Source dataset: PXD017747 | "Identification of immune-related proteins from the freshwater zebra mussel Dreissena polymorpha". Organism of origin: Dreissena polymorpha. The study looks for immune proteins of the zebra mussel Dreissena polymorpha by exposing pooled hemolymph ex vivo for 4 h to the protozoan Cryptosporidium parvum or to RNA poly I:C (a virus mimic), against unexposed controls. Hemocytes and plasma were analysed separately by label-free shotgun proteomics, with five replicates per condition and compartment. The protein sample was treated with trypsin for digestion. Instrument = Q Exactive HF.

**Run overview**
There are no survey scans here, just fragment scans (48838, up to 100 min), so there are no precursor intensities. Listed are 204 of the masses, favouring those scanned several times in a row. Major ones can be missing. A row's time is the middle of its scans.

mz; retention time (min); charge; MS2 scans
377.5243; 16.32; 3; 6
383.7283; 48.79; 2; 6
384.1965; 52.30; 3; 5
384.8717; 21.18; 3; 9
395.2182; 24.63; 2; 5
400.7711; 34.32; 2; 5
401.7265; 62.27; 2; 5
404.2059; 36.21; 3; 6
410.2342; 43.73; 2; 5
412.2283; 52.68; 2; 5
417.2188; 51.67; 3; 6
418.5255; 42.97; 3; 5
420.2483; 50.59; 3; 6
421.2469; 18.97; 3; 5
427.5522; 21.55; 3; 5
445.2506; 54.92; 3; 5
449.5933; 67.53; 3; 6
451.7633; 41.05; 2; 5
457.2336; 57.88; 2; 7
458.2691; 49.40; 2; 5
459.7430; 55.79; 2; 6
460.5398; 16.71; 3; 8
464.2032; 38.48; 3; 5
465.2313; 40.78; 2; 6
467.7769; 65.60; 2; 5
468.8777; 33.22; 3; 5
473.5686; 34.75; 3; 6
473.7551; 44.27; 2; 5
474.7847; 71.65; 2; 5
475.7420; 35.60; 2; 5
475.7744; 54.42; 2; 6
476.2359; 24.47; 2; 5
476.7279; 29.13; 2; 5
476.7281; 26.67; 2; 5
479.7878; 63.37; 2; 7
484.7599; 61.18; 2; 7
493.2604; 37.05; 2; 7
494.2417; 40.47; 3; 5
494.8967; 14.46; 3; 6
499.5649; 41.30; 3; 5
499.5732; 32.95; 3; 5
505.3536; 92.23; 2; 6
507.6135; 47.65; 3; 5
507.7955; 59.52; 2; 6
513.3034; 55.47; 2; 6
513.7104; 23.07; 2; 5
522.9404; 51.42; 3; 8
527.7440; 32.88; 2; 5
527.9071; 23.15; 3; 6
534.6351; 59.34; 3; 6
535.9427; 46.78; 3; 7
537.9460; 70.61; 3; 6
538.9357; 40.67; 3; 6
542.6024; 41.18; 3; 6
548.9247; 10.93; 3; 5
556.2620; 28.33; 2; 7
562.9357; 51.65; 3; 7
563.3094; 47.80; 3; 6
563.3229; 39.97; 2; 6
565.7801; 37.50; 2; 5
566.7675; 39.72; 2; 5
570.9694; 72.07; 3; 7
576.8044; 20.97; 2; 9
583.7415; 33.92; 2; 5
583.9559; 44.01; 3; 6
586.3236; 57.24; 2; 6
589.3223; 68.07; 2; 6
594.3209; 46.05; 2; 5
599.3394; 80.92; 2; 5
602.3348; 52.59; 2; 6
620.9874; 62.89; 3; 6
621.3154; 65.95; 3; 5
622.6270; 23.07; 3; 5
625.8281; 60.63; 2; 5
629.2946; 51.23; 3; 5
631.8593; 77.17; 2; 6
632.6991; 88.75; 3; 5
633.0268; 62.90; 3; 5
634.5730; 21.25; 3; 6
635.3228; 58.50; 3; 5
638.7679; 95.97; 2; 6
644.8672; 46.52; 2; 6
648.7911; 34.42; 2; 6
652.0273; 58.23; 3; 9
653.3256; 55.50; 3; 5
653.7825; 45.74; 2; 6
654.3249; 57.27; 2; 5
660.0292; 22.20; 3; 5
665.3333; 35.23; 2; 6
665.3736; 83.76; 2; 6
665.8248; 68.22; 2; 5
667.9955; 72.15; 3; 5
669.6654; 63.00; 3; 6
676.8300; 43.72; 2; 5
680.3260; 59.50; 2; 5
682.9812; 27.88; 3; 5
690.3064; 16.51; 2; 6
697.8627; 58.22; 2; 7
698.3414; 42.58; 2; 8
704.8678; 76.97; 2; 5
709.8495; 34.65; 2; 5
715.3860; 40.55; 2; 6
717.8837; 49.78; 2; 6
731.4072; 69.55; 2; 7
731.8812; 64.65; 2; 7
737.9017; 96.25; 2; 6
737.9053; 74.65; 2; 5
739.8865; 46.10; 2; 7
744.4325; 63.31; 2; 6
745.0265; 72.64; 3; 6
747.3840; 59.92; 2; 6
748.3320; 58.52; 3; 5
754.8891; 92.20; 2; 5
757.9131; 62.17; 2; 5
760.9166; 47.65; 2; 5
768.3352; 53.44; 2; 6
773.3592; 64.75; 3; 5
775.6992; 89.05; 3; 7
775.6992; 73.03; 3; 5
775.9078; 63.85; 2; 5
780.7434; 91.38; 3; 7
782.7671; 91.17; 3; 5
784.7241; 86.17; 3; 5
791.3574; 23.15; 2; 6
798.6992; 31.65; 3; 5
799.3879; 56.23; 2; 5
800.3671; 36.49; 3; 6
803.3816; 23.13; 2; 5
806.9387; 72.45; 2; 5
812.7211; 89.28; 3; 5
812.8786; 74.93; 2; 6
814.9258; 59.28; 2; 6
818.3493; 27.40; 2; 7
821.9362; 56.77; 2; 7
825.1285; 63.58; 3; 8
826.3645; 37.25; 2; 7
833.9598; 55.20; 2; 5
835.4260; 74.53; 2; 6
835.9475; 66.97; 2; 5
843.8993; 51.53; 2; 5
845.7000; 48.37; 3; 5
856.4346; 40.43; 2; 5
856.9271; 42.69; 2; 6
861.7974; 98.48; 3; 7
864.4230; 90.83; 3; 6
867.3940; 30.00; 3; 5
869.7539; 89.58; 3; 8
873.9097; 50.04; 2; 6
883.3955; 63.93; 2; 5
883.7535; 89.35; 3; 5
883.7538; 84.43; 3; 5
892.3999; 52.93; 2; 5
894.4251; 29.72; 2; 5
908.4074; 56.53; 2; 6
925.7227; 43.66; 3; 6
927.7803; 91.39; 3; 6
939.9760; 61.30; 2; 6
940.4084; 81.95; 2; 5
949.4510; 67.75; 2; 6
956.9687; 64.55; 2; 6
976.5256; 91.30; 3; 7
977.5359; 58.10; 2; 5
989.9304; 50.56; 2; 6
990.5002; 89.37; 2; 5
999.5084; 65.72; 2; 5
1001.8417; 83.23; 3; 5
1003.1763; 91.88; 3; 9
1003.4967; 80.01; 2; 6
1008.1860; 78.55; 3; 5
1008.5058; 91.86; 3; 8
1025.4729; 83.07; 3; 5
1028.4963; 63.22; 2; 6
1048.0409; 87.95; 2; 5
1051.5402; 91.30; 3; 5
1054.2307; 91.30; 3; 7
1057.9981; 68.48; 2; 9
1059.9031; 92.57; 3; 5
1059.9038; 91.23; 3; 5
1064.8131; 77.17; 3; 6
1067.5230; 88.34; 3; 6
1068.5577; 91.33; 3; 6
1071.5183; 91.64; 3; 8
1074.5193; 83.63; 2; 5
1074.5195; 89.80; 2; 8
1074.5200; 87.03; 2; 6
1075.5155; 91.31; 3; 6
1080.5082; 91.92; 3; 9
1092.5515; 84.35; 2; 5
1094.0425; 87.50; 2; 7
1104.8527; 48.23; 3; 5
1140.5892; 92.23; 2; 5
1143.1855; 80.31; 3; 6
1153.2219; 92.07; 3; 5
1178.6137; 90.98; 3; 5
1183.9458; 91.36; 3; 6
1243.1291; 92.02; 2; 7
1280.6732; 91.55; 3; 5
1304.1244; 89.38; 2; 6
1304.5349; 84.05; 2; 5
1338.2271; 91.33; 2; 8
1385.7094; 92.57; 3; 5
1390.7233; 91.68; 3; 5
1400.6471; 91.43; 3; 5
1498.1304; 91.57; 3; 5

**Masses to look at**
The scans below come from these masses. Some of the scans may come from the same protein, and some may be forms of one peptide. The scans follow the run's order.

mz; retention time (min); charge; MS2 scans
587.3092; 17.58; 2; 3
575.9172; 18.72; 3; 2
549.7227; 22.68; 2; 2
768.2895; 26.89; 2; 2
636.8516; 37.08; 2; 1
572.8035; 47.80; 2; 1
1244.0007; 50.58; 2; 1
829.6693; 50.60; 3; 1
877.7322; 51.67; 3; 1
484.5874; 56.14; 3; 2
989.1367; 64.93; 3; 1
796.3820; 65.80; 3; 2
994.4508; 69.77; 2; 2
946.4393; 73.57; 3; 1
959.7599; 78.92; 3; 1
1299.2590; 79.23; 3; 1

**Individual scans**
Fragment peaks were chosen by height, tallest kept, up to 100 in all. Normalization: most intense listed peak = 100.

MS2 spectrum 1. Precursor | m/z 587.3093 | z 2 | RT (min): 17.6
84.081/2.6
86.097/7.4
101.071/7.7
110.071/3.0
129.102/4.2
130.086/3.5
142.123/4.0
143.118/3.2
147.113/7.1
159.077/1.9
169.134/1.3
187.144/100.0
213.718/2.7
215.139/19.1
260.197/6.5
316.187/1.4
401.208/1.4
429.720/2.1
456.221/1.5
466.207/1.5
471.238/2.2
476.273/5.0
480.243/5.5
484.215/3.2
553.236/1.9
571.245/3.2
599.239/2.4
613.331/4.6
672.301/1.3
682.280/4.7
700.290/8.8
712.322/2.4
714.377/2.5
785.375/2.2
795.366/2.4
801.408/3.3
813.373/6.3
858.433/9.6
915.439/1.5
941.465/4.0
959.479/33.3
Peaks accounted for:
147.113: y_1 +K
260.197: y_2 +I
476.273: y_4 +SE
613.331: y_5 +H
714.377: y_6 +T
801.408: y_7 +S
401.208: y_7^2
858.433: y_8 +G
429.720: y_8^2
959.479: y_9 +T
480.243: y_9^2
215.139: b_2 +TI
316.187: b_3 +T
785.375: b_8
129.102: y_1-H2O
130.086: y_1-NH3
941.465: y_9-H2O
471.238: y_9-H2O^2
187.144: a_2
159.077: internal TG
84.081: Imm-K-NH3
86.097: Imm-L/I
110.071: Imm-H
Proposed peptide: TITGSTHSEIK, confident, 99%
From: Uncharacterized protein (DPMN_152533, A0A9D4FJQ2)

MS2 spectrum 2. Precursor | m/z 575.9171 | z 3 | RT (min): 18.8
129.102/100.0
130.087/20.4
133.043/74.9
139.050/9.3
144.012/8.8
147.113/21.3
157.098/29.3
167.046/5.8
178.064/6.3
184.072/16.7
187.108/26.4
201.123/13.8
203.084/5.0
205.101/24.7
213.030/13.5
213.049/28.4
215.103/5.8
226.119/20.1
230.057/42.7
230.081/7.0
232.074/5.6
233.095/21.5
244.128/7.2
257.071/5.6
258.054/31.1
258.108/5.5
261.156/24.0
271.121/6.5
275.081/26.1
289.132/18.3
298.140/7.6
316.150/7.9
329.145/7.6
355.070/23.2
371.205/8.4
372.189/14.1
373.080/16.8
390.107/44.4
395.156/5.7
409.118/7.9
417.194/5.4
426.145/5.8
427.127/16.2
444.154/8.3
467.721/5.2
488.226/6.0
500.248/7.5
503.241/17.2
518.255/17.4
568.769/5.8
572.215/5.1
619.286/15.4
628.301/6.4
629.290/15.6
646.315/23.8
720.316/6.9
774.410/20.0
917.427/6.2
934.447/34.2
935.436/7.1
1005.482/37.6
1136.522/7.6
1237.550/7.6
Peaks accounted for:
147.113: y_1 +K
261.156: y_2 +N
518.255: y_4 +EQ
646.315: y_5 +Q
774.410: y_6 +K
934.447: y_7 +C[Carbamidomethyl]
467.721: y_7^2
1005.482: y_8 +A
503.241: y_8^2
1136.522: y_9 +M
568.769: y_9^2
1237.550: y_10 +T
619.286: y_10^2
275.081: b_2 +C[Carbamidomethyl]N
390.107: b_3 +D
129.102: y_1-H2O
130.087: y_1-NH3
244.128: y_2-NH3
371.205: y_3-H2O
372.189: y_3-NH3
500.248: y_4-H2O
628.301: y_5-H2O
629.290: y_5-NH3
917.427: y_7-NH3
257.071: b_2-H2O
258.054: b_2-NH3
373.080: b_3-NH3
572.215: b_5-H2O
133.043: a_1
187.108: internal DV-CO
201.123: internal VT
203.084: internal MA
205.101: internal TM-CO
215.103: internal DV
232.074: internal AC[Carbamidomethyl]
233.095: internal TM
258.108: internal QE
289.132: internal C[Carbamidomethyl]K
298.140: internal DVT-H2O
316.150: internal DVT
329.145: internal NDV
417.194: internal C[Carbamidomethyl]KQ
488.226: internal AC[Carbamidomethyl]KQ
Proposed peptide: C[Carbamidomethyl]NDVTMAC[Carbamidomethyl]KQEQNK, confident, 99%
From: Uncharacterized protein (DPMN_152533, A0A9D4FJQ2)

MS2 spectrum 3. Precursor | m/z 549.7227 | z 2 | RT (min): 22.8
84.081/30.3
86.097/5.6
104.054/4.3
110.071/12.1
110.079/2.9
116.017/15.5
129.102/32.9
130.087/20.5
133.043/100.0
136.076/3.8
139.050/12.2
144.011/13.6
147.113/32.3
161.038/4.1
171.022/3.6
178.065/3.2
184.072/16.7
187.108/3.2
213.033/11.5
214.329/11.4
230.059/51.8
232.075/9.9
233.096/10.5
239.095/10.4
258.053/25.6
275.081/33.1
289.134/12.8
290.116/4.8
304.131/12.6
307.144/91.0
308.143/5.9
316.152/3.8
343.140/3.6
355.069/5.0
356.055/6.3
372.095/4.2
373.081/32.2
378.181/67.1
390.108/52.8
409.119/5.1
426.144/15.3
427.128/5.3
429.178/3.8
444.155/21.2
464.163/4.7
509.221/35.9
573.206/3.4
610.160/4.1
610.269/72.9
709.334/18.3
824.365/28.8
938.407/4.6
Relative to scan 2, this peptide measures about 627.30 Da lighter. The peaks in common include scan 2's b_2, b_3 and y_1. Moved by the same mass: that scan's y_7 to 307.144 (y_2 here), y_8 to 378.181 (y_3 here), y_9 to 509.221 (y_4 here).
Peaks accounted for:
147.113: y_1 +K
307.144: y_2 +C[Carbamidomethyl]
378.181: y_3 +A
509.221: y_4 +M
610.269: y_5 +T
709.334: y_6 +V
824.365: y_7 +D
938.407: y_8 +N
275.081: b_2 +C[Carbamidomethyl]N
390.108: b_3 +D
129.102: y_1-H2O
130.087: y_1-NH3
289.134: y_2-H2O
290.116: y_2-NH3
258.053: b_2-NH3
372.095: b_3-H2O
373.081: b_3-NH3
133.043: a_1
232.075: internal AC[Carbamidomethyl]
233.096: internal TM
304.131: internal TMA
316.152: internal DVT
464.163: internal TMAC[Carbamidomethyl]
84.081: Imm-K-NH3
104.054: Imm-M
Proposed peptide: C[Carbamidomethyl]NDVTMAC[Carbamidomethyl]K, confident, 99%
From: Uncharacterized protein (DPMN_152533, A0A9D4FJQ2)

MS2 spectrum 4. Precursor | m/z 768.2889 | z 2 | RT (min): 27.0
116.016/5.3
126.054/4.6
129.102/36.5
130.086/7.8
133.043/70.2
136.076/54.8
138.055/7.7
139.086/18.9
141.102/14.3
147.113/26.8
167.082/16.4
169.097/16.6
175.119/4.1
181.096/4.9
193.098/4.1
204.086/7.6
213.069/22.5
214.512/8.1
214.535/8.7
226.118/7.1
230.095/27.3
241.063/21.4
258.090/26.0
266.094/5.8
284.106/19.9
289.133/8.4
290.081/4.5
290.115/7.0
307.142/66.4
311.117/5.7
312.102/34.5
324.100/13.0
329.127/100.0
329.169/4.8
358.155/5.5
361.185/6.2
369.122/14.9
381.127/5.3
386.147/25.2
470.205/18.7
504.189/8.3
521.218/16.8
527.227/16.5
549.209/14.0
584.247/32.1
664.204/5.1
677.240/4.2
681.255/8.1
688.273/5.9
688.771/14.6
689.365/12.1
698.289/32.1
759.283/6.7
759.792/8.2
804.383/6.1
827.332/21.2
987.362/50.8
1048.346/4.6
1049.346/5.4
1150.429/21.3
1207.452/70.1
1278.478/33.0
Peaks accounted for:
147.113: y_1 +K
307.142: y_2 +C[Carbamidomethyl]
470.205: y_3 +Y
527.227: y_4 +G
584.247: y_5 +G
698.289: y_6 +N
827.332: y_7 +E
987.362: y_8 +C[Carbamidomethyl]
1150.429: y_9 +Y
1207.452: y_10 +G
1278.478: y_11 +A
688.273: y_12^2 +P
258.090: b_2 +C[Carbamidomethyl]P
329.127: b_3 +A
386.147: b_4 +G
549.209: b_5 +Y
129.102: y_1-H2O
130.086: y_1-NH3
289.133: y_2-H2O
290.115: y_2-NH3
311.117: b_3-H2O
1049.346: b_10-NH3
133.043: a_1
230.095: a_2
358.155: a_4
521.218: a_5
759.283: precursor-H2O^2
141.102: internal PA-CO
169.097: internal PA
226.118: internal PAG
290.081: internal C[Carbamidomethyl]E
324.100: internal YC[Carbamidomethyl]
136.076: Imm-Y
759.792: precursor-H2O^2 M+1
Proposed peptide: C[Carbamidomethyl]PAGYC[Carbamidomethyl]ENGGYC[Carbamidomethyl]K, confident, 99%
From: Uncharacterized protein (DPMN_152533, A0A9D4FJQ2)

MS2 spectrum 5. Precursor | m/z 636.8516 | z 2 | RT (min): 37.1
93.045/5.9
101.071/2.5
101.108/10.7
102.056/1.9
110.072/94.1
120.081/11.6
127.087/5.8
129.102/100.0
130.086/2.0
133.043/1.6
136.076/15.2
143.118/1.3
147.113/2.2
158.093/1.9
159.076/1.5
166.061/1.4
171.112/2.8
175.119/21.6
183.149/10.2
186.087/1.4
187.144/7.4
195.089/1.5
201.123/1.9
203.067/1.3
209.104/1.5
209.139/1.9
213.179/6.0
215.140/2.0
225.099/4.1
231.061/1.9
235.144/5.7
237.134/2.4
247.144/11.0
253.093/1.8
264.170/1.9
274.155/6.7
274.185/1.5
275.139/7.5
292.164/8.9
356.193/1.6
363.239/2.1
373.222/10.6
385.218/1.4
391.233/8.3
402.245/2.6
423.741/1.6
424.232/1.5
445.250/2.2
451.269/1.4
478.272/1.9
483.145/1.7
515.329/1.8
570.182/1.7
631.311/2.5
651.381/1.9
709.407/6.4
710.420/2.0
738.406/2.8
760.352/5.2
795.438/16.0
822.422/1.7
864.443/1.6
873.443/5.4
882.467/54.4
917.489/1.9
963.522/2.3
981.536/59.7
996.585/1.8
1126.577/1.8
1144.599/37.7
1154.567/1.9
Peaks accounted for:
175.119: y_1 +R
451.269: y_3 +YI
651.381: y_5 +SL
738.406: y_6 +S
795.438: y_7 +G
882.467: y_8 +S
981.536: y_9 +V
1144.599: y_10 +Y
292.164: b_2 +KY
391.233: b_3 +V
478.272: b_4 +S
822.422: b_8
158.093: y_1-NH3
864.443: y_8-H2O
963.522: y_9-H2O
1126.577: y_10-H2O
274.155: b_2-H2O
275.139: b_2-NH3
373.222: b_3-H2O
101.108: a_1
264.170: a_2
363.239: a_3
201.123: internal SL
136.076: Imm-Y
Proposed peptide: KYVSGSSLYIR, confident, 99%
From: Uncharacterized protein (DPMN_152533, A0A9D4FJQ2)

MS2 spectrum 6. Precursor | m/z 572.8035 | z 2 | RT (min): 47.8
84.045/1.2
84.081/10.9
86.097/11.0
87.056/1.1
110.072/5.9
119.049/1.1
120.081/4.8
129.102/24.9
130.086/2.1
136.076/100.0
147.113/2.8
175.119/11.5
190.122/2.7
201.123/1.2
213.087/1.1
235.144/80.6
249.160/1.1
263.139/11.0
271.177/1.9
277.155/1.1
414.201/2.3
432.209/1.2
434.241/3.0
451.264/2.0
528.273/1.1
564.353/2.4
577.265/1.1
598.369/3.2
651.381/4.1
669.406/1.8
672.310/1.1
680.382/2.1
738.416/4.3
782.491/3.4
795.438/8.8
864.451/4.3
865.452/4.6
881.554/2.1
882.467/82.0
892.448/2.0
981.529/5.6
Against scan 5, this peptide measures about 128.10 Da lighter. The peaks in common include scan 5's y_1, y_3, y_5, y_6, y_7, y_8 and y_9. Moved by the same mass: scan 5's b_3 to 263.139 (b_2 here).
Peaks accounted for:
175.119: y_1 +R
451.264: y_3 +YI
564.353: y_4 +L
651.381: y_5 +S
738.416: y_6 +S
795.438: y_7 +G
882.467: y_8 +S
981.529: y_9 +V
263.139: b_2 +YV
271.177: y_2-NH3
434.241: y_3-NH3
864.451: y_8-H2O
865.452: y_8-NH3
235.144: a_2
201.123: internal SL
249.160: internal LY-CO
277.155: internal LY
86.097: Imm-L/I
136.076: Imm-Y
Proposed peptide: YVSGSSLYIR, confident, 99%
From: Uncharacterized protein (DPMN_152533, A0A9D4FJQ2)

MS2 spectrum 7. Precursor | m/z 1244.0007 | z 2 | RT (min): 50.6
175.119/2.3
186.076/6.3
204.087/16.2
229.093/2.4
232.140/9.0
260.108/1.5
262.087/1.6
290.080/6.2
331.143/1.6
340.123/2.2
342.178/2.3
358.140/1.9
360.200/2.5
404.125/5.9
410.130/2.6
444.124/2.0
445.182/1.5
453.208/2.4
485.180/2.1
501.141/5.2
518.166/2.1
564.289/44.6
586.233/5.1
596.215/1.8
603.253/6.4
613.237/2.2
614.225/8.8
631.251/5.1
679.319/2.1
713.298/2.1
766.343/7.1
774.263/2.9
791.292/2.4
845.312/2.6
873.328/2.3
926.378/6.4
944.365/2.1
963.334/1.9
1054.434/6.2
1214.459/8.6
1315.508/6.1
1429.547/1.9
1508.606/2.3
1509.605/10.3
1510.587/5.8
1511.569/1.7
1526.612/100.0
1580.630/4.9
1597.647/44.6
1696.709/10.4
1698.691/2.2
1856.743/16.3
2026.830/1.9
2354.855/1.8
Peaks accounted for:
175.119: y_1 +R
232.140: y_2 +G
360.200: y_3 +Q
564.289: y_5 +GF
679.319: y_6 +D
766.343: y_7 +S
926.378: y_8 +C[Carbamidomethyl]
1054.434: y_9 +Q
1214.459: y_10 +C[Carbamidomethyl]
1315.508: y_11 +T
1429.547: y_12 +N
1526.612: y_13 +P
1597.647: y_14 +A
1696.709: y_15 +V
1856.743: y_16 +C[Carbamidomethyl]
2026.830: y_18 +GL
290.080: b_2 +C[Carbamidomethyl]E
404.125: b_3 +N
518.166: b_5 +GG
631.251: b_6 +L
791.292: b_7 +C[Carbamidomethyl]
1508.606: y_13-H2O
1509.605: y_13-NH3
1580.630: y_14-NH3
444.124: b_4-NH3
501.141: b_5-NH3
613.237: b_6-H2O
614.225: b_6-NH3
774.263: b_7-NH3
873.328: b_8-NH3
944.365: b_9-NH3
262.087: a_2
603.253: a_6
229.093: internal NGG
260.108: internal C[Carbamidomethyl]V
331.143: internal GLC[Carbamidomethyl]
342.178: internal NGGL
Proposed peptide: C[Carbamidomethyl]ENGGLC[Carbamidomethyl]VAPNTC[Carbamidomethyl]QC[Carbamidomethyl]SDGFQGR, confident, 99%
From: Uncharacterized protein (DPMN_152533, A0A9D4FJQ2)

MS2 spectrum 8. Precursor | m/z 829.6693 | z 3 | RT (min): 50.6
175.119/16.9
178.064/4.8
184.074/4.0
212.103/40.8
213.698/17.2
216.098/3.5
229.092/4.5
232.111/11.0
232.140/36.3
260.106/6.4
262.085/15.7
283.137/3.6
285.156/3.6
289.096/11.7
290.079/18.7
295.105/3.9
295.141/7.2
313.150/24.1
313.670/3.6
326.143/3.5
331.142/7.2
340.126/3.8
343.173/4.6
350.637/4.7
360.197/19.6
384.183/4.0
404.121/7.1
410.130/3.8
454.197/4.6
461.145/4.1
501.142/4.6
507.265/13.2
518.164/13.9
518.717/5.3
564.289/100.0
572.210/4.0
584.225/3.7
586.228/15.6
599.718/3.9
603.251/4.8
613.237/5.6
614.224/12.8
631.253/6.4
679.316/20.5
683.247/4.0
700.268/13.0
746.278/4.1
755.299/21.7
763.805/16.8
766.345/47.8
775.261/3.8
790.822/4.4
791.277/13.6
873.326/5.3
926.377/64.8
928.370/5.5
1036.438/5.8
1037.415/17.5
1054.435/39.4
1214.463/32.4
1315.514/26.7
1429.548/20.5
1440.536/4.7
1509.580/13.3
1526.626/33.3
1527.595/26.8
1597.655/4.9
The same neutral mass as scan 7, at another charge and at about the same time. Recurring here: scan 7's y_6, y_7, y_8, y_9, y_10, y_11, y_12 and y_14.
Peaks accounted for:
175.119: y_1 +R
232.140: y_2 +G
360.197: y_3 +Q
507.265: y_4 +F
564.289: y_5 +G
679.316: y_6 +D
766.345: y_7 +S
926.377: y_8 +C[Carbamidomethyl]
1054.435: y_9 +Q
1214.463: y_10 +C[Carbamidomethyl]
1315.514: y_11 +T
1429.548: y_12 +N
763.805: y_13^2 +P
1597.655: y_14 +A
290.079: b_2 +C[Carbamidomethyl]E
404.121: b_3 +N
461.145: b_4 +G
518.164: b_5 +G
631.253: b_6 +L
791.277: b_7 +C[Carbamidomethyl]
343.173: y_3-NH3
1037.415: y_9-NH3
518.717: y_9-H2O^2
1509.580: y_13-NH3
755.299: y_13-NH3^2
790.822: y_14-NH3^2
501.142: b_5-NH3
613.237: b_6-H2O
614.224: b_6-NH3
873.326: b_8-NH3
262.085: a_2
603.251: a_6
212.103: internal PN
216.098: internal NT
229.092: internal NGG
232.111: internal C[Carbamidomethyl]V-CO
260.106: internal C[Carbamidomethyl]V
283.137: internal APN
289.096: internal C[Carbamidomethyl]Q
295.141: internal PNT-H2O
313.150: internal PNT
331.142: internal GLC[Carbamidomethyl]
Proposed peptide: C[Carbamidomethyl]ENGGLC[Carbamidomethyl]VAPNTC[Carbamidomethyl]QC[Carbamidomethyl]SDGFQGR, confident, 99%
From: Uncharacterized protein (DPMN_152533, A0A9D4FJQ2)

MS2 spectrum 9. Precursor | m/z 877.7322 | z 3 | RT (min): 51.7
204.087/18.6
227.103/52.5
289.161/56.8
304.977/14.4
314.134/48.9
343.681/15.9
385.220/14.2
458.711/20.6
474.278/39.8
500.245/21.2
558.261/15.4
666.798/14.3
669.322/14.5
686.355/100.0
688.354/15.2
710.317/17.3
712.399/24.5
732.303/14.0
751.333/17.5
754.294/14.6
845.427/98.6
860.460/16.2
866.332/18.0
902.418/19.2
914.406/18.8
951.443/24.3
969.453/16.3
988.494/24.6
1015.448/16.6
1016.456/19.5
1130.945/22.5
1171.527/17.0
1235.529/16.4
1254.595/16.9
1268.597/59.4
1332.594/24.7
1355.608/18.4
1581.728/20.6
Peaks accounted for:
289.161: y_3 +GGR
751.333: y_7
914.406: y_8 +Y
1015.448: y_9 +T
1235.529: y_11 +GY
1332.594: y_12 +P
666.798: y_12^2
710.317: y_13^2 +S
500.245: y_5-NH3
1268.597: y_12-CH4SO
969.453: b_8-NH3
314.134: internal PES
1016.456: y_9 M+1
Proposed peptide: QEQNKC[Carbamidomethyl]VVPESPGYTYM[Oxidation]SLDGGR, fairly confident, 90%
From: Uncharacterized protein (DPMN_152533, A0A9D4FJQ2)

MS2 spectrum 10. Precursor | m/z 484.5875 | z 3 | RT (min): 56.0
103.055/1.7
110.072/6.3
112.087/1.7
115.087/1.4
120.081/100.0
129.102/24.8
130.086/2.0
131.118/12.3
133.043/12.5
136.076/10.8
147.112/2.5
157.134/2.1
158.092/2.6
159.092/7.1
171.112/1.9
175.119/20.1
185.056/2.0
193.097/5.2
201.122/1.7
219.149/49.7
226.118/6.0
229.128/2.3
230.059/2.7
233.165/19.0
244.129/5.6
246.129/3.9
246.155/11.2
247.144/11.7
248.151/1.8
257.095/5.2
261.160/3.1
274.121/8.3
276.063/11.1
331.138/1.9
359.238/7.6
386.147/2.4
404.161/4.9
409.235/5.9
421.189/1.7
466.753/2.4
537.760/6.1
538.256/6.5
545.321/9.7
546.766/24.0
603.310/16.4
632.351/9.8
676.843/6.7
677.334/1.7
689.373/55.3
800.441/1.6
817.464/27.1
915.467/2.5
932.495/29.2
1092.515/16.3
Peaks accounted for:
175.119: y_1 +R
246.155: y_2 +A
359.238: y_3 +I
545.321: y_4 +W
632.351: y_5 +S
689.373: y_6 +G
817.464: y_7 +K
409.235: y_7^2
932.495: y_8 +D
466.753: y_8^2
1092.515: y_9 +C[Carbamidomethyl]
546.766: y_9^2
603.310: y_10^2 +L
676.843: y_11^2 +F
247.144: b_2 +VF
158.092: y_1-NH3
229.128: y_2-NH3
800.441: y_7-NH3
915.467: y_8-NH3
537.760: y_9-H2O^2
538.256: b_9-H2O^2
219.149: a_2
233.165: internal FL-CO
244.129: internal DK
246.129: internal LC[Carbamidomethyl]-CO
261.160: internal FL
274.121: internal LC[Carbamidomethyl]
276.063: internal C[Carbamidomethyl]D
331.138: internal GSW
404.161: internal C[Carbamidomethyl]DK
421.189: internal FLC[Carbamidomethyl]
112.087: Imm-R-NH3
120.081: Imm-F
133.043: Imm-C(cam)
159.092: Imm-W
Proposed peptide: VFLC[Carbamidomethyl]DKGSWIAR, confident, 99%
From: Uncharacterized protein (DPMN_152533, A0A9D4FJQ2)

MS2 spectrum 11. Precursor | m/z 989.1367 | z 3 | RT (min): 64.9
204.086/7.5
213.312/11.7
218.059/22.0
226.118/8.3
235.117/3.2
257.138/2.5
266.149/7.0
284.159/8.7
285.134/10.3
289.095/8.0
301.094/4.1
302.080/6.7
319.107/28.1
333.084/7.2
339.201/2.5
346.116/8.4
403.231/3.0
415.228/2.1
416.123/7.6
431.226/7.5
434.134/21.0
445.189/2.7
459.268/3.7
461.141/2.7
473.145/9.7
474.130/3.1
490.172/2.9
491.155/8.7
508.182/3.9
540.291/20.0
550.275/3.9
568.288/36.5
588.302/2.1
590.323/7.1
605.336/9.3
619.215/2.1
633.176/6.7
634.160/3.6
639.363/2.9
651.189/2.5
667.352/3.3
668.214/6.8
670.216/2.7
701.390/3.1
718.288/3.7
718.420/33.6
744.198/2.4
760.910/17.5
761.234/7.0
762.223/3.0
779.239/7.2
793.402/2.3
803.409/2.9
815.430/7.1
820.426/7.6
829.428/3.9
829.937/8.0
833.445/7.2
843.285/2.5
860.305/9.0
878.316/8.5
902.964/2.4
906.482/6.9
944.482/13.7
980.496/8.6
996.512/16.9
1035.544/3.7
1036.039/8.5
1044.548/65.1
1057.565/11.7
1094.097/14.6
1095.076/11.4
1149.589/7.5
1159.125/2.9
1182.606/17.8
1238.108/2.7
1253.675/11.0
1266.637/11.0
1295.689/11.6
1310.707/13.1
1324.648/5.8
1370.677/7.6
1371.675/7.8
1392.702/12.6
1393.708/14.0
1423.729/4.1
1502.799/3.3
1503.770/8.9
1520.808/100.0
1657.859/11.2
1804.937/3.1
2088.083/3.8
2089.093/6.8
Peaks accounted for:
605.336: y_5
718.420: y_6 +I
833.445: y_7 +D
996.512: y_8 +Y
1182.606: y_10 +SV
1295.689: y_11 +L
1520.808: y_13 +PQ
760.910: y_13^2
1657.859: y_14 +H
829.428: y_14^2
1804.937: y_15 +F
902.964: y_15^2
2088.083: y_18 +PSV
1044.548: y_18^2
1094.097: y_19^2 +V
1238.108: y_21^2 +C[Carbamidomethyl]Q
1266.637: y_22^2 +G
218.059: b_2 +C[Carbamidomethyl]G
319.107: b_3 +T
434.134: b_4 +D
491.155: b_5 +G
651.189: b_6 +C[Carbamidomethyl]
779.239: b_7 +Q
878.316: b_8 +V
588.302: y_5-NH3
701.390: y_6-NH3
815.430: y_7-H2O
1502.799: y_13-H2O
1503.770: y_13-NH3
820.426: y_14-H2O^2
1035.544: y_18-H2O^2
1036.039: y_18-NH3^2
1149.589: y_20-NH3^2
301.094: b_3-H2O
416.123: b_4-H2O
473.145: b_5-H2O
633.176: b_6-H2O
761.234: b_7-H2O
762.223: b_7-NH3
860.305: b_8-H2O
226.118: internal PQ
235.117: internal HP
257.138: internal FH-CO
266.149: internal VPS-H2O
284.159: internal VPS
285.134: internal FH
289.095: internal C[Carbamidomethyl]Q
333.084: internal DGC[Carbamidomethyl]
339.201: internal PQL
346.116: internal GC[Carbamidomethyl]Q
431.226: internal PSVF
445.189: internal GC[Carbamidomethyl]QV
461.141: internal DGC[Carbamidomethyl]Q
568.288: internal PSVFH
2089.093: y_18 M+1
Proposed peptide: C[Carbamidomethyl]GTDGC[Carbamidomethyl]QVPSVFHPQLSVYDISSQRK, confident, 99%
From: a variant or close relative of Uncharacterized protein (DPMN_152533, A0A9D4FJQ2)

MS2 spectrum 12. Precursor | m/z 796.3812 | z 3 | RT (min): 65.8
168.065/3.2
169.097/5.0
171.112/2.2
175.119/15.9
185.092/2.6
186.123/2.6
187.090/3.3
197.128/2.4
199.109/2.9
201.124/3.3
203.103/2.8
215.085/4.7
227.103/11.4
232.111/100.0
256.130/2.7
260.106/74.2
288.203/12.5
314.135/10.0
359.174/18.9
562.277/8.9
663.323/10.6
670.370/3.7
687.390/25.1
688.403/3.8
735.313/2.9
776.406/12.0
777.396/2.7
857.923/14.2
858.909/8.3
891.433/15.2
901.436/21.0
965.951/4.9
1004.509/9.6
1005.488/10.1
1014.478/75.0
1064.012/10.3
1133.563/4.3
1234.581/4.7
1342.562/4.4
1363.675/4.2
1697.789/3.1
Peaks accounted for:
175.119: y_1 +R
288.203: y_2 +L
687.390: y_6
1133.563: y_10
901.436: y_16^2
965.951: y_17^2 +E
1014.478: y_18^2 +P
1064.012: y_19^2 +V
260.106: b_2 +C[Carbamidomethyl]V
359.174: b_3 +V
670.370: y_6-NH3
1697.789: y_15-NH3
232.111: a_2
185.092: internal SP
197.128: internal VP
199.109: internal PE-CO
201.124: internal SL
227.103: internal PE
314.135: internal PES
Proposed peptide: C[Carbamidomethyl]VVPESPGYTYMSLDGGRELR isolated at M+1, fairly confident, 90%
From: Uncharacterized protein (DPMN_152533, A0A9D4FJQ2)

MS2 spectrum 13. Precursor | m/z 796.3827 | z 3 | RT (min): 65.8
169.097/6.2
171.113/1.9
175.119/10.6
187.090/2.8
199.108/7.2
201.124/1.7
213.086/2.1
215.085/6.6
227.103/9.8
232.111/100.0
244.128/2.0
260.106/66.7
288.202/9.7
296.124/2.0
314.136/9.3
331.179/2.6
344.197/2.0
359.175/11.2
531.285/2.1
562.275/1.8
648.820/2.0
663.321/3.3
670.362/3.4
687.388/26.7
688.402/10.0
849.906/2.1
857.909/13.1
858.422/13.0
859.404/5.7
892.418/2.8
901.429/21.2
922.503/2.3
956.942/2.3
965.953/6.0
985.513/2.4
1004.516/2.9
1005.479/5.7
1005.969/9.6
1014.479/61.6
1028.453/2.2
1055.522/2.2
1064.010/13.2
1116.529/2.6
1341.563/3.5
Peaks accounted for:
175.119: y_1 +R
288.202: y_2 +L
687.388: y_6
344.197: y_6^2
648.820: y_11^2
857.909: y_15^2
901.429: y_16^2 +S
965.953: y_17^2 +E
1014.479: y_18^2 +P
1064.010: y_19^2 +V
260.106: b_2 +C[Carbamidomethyl]V
359.175: b_3 +V
670.362: y_6-NH3
985.513: y_9-NH3
892.418: y_16-H2O^2
956.942: y_17-H2O^2
1005.479: y_18-H2O^2
1005.969: y_18-NH3^2
232.111: a_2
331.179: a_3
199.108: internal PE-CO
201.124: internal SL
227.103: internal PE
296.124: internal PES-H2O
314.136: internal PES
Proposed peptide: C[Carbamidomethyl]VVPESPGYTYMSLDGGRELR isolated at M+1, fairly confident, 90%
From: Uncharacterized protein (DPMN_152533, A0A9D4FJQ2)

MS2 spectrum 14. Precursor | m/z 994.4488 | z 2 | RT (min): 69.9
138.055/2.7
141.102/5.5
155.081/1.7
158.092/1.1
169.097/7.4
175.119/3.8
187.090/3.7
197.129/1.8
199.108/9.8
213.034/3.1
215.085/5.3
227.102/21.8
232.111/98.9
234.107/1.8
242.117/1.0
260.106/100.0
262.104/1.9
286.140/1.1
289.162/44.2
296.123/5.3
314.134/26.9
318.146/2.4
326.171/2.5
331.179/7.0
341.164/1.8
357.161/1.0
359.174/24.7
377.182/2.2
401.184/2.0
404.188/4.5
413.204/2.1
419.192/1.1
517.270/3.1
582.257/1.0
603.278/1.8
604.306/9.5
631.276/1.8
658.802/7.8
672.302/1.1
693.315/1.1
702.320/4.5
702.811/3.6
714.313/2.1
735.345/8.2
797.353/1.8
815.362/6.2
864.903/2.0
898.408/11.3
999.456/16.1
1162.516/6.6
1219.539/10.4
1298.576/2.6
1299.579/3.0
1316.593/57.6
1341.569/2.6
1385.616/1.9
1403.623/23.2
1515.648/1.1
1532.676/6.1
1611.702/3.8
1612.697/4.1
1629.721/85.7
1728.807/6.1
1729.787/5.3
Peaks accounted for:
175.119: y_1 +R
289.162: y_3 +GG
404.188: y_4 +D
517.270: y_5 +L
604.306: y_6 +S
735.345: y_7 +M
898.408: y_8 +Y
999.456: y_9 +T
1162.516: y_10 +Y
1219.539: y_11 +G
1316.593: y_12 +P
658.802: y_12^2
1403.623: y_13 +S
702.320: y_13^2
1532.676: y_14 +E
1629.721: y_15 +P
815.362: y_15^2
864.903: y_16^2 +V
260.106: b_2 +C[Carbamidomethyl]V
359.174: b_3 +V
672.302: b_6 +PES
158.092: y_1-NH3
1298.576: y_12-H2O
1385.616: y_13-H2O
693.315: y_13-H2O^2
1515.648: y_14-NH3
1611.702: y_15-H2O
1612.697: y_15-NH3
341.164: b_3-H2O
232.111: a_2
331.179: a_3
155.081: internal PG
197.129: internal VP
199.108: internal PE-CO
227.102: internal PE
286.140: internal LDG
296.123: internal PES-H2O
314.134: internal PES
318.146: internal PGY
326.171: internal VPE
413.204: internal VPES
419.192: internal PGYT
582.257: internal PGYTY
631.276: internal PESPGY
1299.579: y_12-H2O M+1
Proposed peptide: C[Carbamidomethyl]VVPESPGYTYMSLDGGR, confident, 99%
From: Uncharacterized protein (DPMN_152533, A0A9D4FJQ2)

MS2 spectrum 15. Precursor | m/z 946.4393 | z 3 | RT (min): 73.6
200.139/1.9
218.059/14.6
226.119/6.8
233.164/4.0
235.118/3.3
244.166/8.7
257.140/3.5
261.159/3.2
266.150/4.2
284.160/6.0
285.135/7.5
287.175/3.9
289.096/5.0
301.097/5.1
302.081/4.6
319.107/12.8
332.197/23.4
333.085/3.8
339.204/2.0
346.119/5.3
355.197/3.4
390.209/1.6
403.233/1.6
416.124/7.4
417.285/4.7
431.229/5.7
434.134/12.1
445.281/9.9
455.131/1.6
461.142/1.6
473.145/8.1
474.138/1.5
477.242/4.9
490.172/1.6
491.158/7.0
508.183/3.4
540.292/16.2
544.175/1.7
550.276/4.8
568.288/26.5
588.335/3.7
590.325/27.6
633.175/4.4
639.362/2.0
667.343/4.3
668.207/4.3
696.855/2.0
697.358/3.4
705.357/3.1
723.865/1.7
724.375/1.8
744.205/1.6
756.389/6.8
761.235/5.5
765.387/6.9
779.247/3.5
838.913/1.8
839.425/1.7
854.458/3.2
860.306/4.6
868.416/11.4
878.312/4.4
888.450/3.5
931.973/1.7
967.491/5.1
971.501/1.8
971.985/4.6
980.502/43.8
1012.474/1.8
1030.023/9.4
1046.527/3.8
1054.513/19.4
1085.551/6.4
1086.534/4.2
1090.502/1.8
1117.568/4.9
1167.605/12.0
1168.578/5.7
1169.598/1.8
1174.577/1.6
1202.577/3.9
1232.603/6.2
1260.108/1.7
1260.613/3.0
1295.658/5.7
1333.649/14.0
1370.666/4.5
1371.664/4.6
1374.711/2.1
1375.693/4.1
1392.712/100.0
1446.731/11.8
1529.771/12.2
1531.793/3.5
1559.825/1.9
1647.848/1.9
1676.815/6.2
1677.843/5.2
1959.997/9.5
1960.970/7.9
Relative to scan 11, this peptide measures about 128.09 Da lighter. Recurring here: that scan's b_2, b_3, b_4, b_5, b_7 and b_8. Moved by the same mass: scan 11's y_5 to 477.242 (y_4 here), y_6 to 590.325 (y_5 here), y_7 to 705.357 (y_6 here), y_8 to 868.416 (y_7 here), y_10 to 1054.513 (y_9 here).
Peaks accounted for:
390.209: y_3 +SQR
477.242: y_4 +S
590.325: y_5 +I
705.357: y_6 +D
868.416: y_7 +Y
967.491: y_8 +V
1054.513: y_9 +S
1167.605: y_10 +L
1295.658: y_11 +Q
1392.712: y_12 +P
696.855: y_12^2
1529.771: y_13 +H
765.387: y_13^2
1676.815: y_14 +F
838.913: y_14^2
888.450: y_15^2 +V
931.973: y_16^2 +S
1959.997: y_17 +P
980.502: y_17^2
1030.023: y_18^2 +V
1202.577: y_21^2 +GC[Carbamidomethyl]Q
1260.108: y_22^2 +D
218.059: b_2 +C[Carbamidomethyl]G
319.107: b_3 +T
434.134: b_4 +D
491.158: b_5 +G
779.247: b_7 +C[Carbamidomethyl]Q
878.312: b_8 +V
1374.711: y_12-H2O
1375.693: y_12-NH3
756.389: y_13-H2O^2
971.501: y_17-H2O^2
971.985: y_17-NH3^2
1085.551: y_19-NH3^2
301.097: b_3-H2O
416.124: b_4-H2O
473.145: b_5-H2O
633.175: b_6-H2O
761.235: b_7-H2O
860.306: b_8-H2O
226.119: internal PQ
235.118: internal HP
257.140: internal FH-CO
266.150: internal VPS-H2O
284.160: internal VPS
285.135: internal FH
289.096: internal C[Carbamidomethyl]Q
333.085: internal DGC[Carbamidomethyl]
339.204: internal PQL
346.119: internal GC[Carbamidomethyl]Q
431.229: internal PSVF
461.142: internal DGC[Carbamidomethyl]Q
568.288: internal PSVFH
1260.613: y_22^2 M+1
Proposed peptide: C[Carbamidomethyl]GTDGC[Carbamidomethyl]QVPSVFHPQLSVYDISSQR, confident, 99%
From: a variant or close relative of Uncharacterized protein (DPMN_152533, A0A9D4FJQ2)

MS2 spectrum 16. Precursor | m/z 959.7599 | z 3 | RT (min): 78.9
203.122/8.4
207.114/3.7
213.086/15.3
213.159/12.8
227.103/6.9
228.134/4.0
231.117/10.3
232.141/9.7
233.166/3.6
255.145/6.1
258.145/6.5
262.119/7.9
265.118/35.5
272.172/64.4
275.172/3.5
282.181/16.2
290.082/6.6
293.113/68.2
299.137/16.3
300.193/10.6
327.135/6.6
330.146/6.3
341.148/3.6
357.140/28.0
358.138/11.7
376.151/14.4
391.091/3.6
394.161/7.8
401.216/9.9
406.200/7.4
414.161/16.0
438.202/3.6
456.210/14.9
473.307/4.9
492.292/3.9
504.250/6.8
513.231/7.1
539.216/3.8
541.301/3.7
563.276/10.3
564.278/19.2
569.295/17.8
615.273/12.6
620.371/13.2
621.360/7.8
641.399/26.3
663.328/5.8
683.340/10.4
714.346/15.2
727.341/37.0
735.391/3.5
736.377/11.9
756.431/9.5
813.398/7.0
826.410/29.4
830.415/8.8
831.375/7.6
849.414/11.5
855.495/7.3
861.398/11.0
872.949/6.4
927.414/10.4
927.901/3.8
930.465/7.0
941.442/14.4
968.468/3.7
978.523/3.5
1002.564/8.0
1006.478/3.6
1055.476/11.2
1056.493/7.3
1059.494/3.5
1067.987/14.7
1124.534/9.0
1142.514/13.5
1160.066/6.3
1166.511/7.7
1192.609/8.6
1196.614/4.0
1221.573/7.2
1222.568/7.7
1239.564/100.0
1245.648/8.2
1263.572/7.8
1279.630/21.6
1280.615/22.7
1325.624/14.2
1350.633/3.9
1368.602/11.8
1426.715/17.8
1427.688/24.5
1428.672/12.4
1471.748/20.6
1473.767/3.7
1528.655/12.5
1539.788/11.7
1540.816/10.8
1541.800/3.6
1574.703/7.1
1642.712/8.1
Peaks accounted for:
272.172: y_2 +PR
401.216: y_3 +E
564.278: y_4 +Y
727.341: y_5 +Y
826.410: y_6 +V
941.442: y_7 +D
1055.476: y_8 +N
1142.514: y_9 +S
1239.564: y_10 +P
1368.602: y_11 +E
1528.655: y_12 +C[Carbamidomethyl]
293.113: b_2 +YE
406.200: b_3 +I
861.398: b_8
255.145: y_2-NH3
265.118: a_2
299.137: internal PSN
357.140: internal PSGD
414.161: internal PSND
456.210: internal PSGDV
513.231: internal PSNDV
569.295: internal PSGDVL
Proposed peptide: YEIPSGDVLNFNC[Carbamidomethyl]EPSNDVYYEPR, confident, 99%
From: Uncharacterized protein (DPMN_152533, A0A9D4FJQ2)

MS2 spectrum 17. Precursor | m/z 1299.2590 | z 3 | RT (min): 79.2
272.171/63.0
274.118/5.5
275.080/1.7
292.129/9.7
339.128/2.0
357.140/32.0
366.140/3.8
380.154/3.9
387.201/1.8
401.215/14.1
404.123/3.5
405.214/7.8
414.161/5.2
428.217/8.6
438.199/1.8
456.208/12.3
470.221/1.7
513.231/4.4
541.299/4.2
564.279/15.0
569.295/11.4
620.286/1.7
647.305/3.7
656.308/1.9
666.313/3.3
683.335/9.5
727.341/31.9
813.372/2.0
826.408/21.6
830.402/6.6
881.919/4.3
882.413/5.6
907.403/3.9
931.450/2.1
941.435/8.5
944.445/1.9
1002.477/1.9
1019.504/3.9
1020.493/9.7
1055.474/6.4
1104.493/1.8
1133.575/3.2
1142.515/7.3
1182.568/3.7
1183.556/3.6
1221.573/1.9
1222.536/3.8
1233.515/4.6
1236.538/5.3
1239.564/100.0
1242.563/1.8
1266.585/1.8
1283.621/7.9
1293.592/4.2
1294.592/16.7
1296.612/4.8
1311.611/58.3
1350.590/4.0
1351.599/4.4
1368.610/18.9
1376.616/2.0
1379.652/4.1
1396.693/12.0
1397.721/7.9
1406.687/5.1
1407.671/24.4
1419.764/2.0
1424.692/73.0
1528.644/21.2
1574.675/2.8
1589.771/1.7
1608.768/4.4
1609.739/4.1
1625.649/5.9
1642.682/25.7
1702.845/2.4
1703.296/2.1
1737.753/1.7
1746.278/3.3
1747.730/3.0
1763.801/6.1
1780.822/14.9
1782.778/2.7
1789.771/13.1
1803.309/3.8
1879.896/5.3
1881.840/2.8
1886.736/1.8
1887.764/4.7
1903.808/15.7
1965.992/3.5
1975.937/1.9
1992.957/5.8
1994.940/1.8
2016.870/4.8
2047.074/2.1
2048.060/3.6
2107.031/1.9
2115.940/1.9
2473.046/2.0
Against scan 16, this peptide measures about 1018.50 Da heavier. The peaks in common include that scan's y_5, y_6, y_7, y_8, y_9, y_10, y_11 and y_12. Shifted by that mass: that scan's b_2 to 1311.611 (b_10 here), b_3 to 1424.692 (b_11 here), b_8 to 1879.896 (b_16 here).
Peaks accounted for:
272.171: y_2 +PR
401.215: y_3 +E
564.279: y_4 +Y
727.341: y_5 +Y
826.408: y_6 +V
941.435: y_7 +D
1055.474: y_8 +N
1142.515: y_9 +S
1239.564: y_10 +P
620.286: y_10^2
1368.610: y_11 +E
1528.644: y_12 +C[Carbamidomethyl]
1642.682: y_13 +N
1789.771: y_14 +F
1903.808: y_15 +N
2016.870: y_16 +L
2115.940: y_17 +V
1236.538: y_21^2
1609.739: y_27^2
1746.278: y_29^2 +SW
292.129: b_2 +QY
405.214: b_3 +I
1019.504: b_8
1182.568: b_9 +Y
1311.611: b_10 +E
656.308: b_10^2
1424.692: b_11 +I
1608.768: b_13 +PS
1780.822: b_15 +GD
1879.896: b_16 +V
1992.957: b_17 +L
2107.031: b_18 +N
1222.536: y_10-NH3
1350.590: y_11-H2O
1625.649: y_13-NH3
1737.753: y_29-NH3^2
274.118: b_2-H2O
387.201: b_3-H2O
1002.477: b_8-NH3
1294.592: b_10-NH3
647.305: b_10-H2O^2
1406.687: b_11-H2O
1407.671: b_11-NH3
1763.801: b_15-NH3
881.919: b_15-H2O^2
882.413: b_15-NH3^2
931.450: b_16-H2O^2
1975.937: b_17-NH3
1283.621: a_10
1396.693: a_11
1293.592: precursor-NH3^3
275.080: internal NC[Carbamidomethyl]
357.140: internal PSGD
404.123: internal NC[Carbamidomethyl]E
414.161: internal PSND
456.208: internal PSGDV
513.231: internal PSNDV
569.295: internal PSGDVL
1351.599: y_11-H2O M+1
Proposed peptide: QYISWANRYEIPSGDVLNFNC[Carbamidomethyl]EPSNDVYYEPR, confident, 99%
From: Uncharacterized protein (DPMN_152533, A0A9D4FJQ2)

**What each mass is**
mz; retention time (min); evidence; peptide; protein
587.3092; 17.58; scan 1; TITGSTHSEIK; Uncharacterized protein (A0A9D4FJQ2)
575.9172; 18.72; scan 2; C[Carbamidomethyl]NDVTMAC[Carbamidomethyl]KQEQNK; Uncharacterized protein (A0A9D4FJQ2)
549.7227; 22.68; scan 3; C[Carbamidomethyl]NDVTMAC[Carbamidomethyl]K; Uncharacterized protein (A0A9D4FJQ2)
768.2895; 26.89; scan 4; C[Carbamidomethyl]PAGYC[Carbamidomethyl]ENGGYC[Carbamidomethyl]K; Uncharacterized protein (A0A9D4FJQ2)
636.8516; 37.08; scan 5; KYVSGSSLYIR; Uncharacterized protein (A0A9D4FJQ2)
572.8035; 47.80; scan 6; YVSGSSLYIR; Uncharacterized protein (A0A9D4FJQ2)
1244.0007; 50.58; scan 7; C[Carbamidomethyl]ENGGLC[Carbamidomethyl]VAPNTC[Carbamidomethyl]QC[Carbamidomethyl]SDGFQGR; Uncharacterized protein (A0A9D4FJQ2)
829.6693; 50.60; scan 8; C[Carbamidomethyl]ENGGLC[Carbamidomethyl]VAPNTC[Carbamidomethyl]QC[Carbamidomethyl]SDGFQGR; Uncharacterized protein (A0A9D4FJQ2)
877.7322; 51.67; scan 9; QEQNKC[Carbamidomethyl]VVPESPGYTYM[Oxidation]SLDGGR; Uncharacterized protein (A0A9D4FJQ2)
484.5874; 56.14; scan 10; VFLC[Carbamidomethyl]DKGSWIAR; Uncharacterized protein (A0A9D4FJQ2)
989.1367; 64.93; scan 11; C[Carbamidomethyl]GTDGC[Carbamidomethyl]QVPSVFHPQLSVYDISSQRK; a variant or close relative of Uncharacterized protein (A0A9D4FJQ2)
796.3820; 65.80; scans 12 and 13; C[Carbamidomethyl]VVPESPGYTYMSLDGGRELR isolated at M+1; Uncharacterized protein (A0A9D4FJQ2)
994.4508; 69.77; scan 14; C[Carbamidomethyl]VVPESPGYTYMSLDGGR; Uncharacterized protein (A0A9D4FJQ2)
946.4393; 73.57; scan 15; C[Carbamidomethyl]GTDGC[Carbamidomethyl]QVPSVFHPQLSVYDISSQR; a variant or close relative of Uncharacterized protein (A0A9D4FJQ2)
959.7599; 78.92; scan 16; YEIPSGDVLNFNC[Carbamidomethyl]EPSNDVYYEPR; Uncharacterized protein (A0A9D4FJQ2)
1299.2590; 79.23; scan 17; QYISWANRYEIPSGDVLNFNC[Carbamidomethyl]EPSNDVYYEPR; Uncharacterized protein (A0A9D4FJQ2)

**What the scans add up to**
- Scans 1, 2, 3, 4, 5, 6, 7, 8, 9, 10, 11, 12, 13, 14, 15, 16 and 17: 15 peptides of Uncharacterized protein (DPMN_152533, A0A9D4FJQ2) or of its close relatives.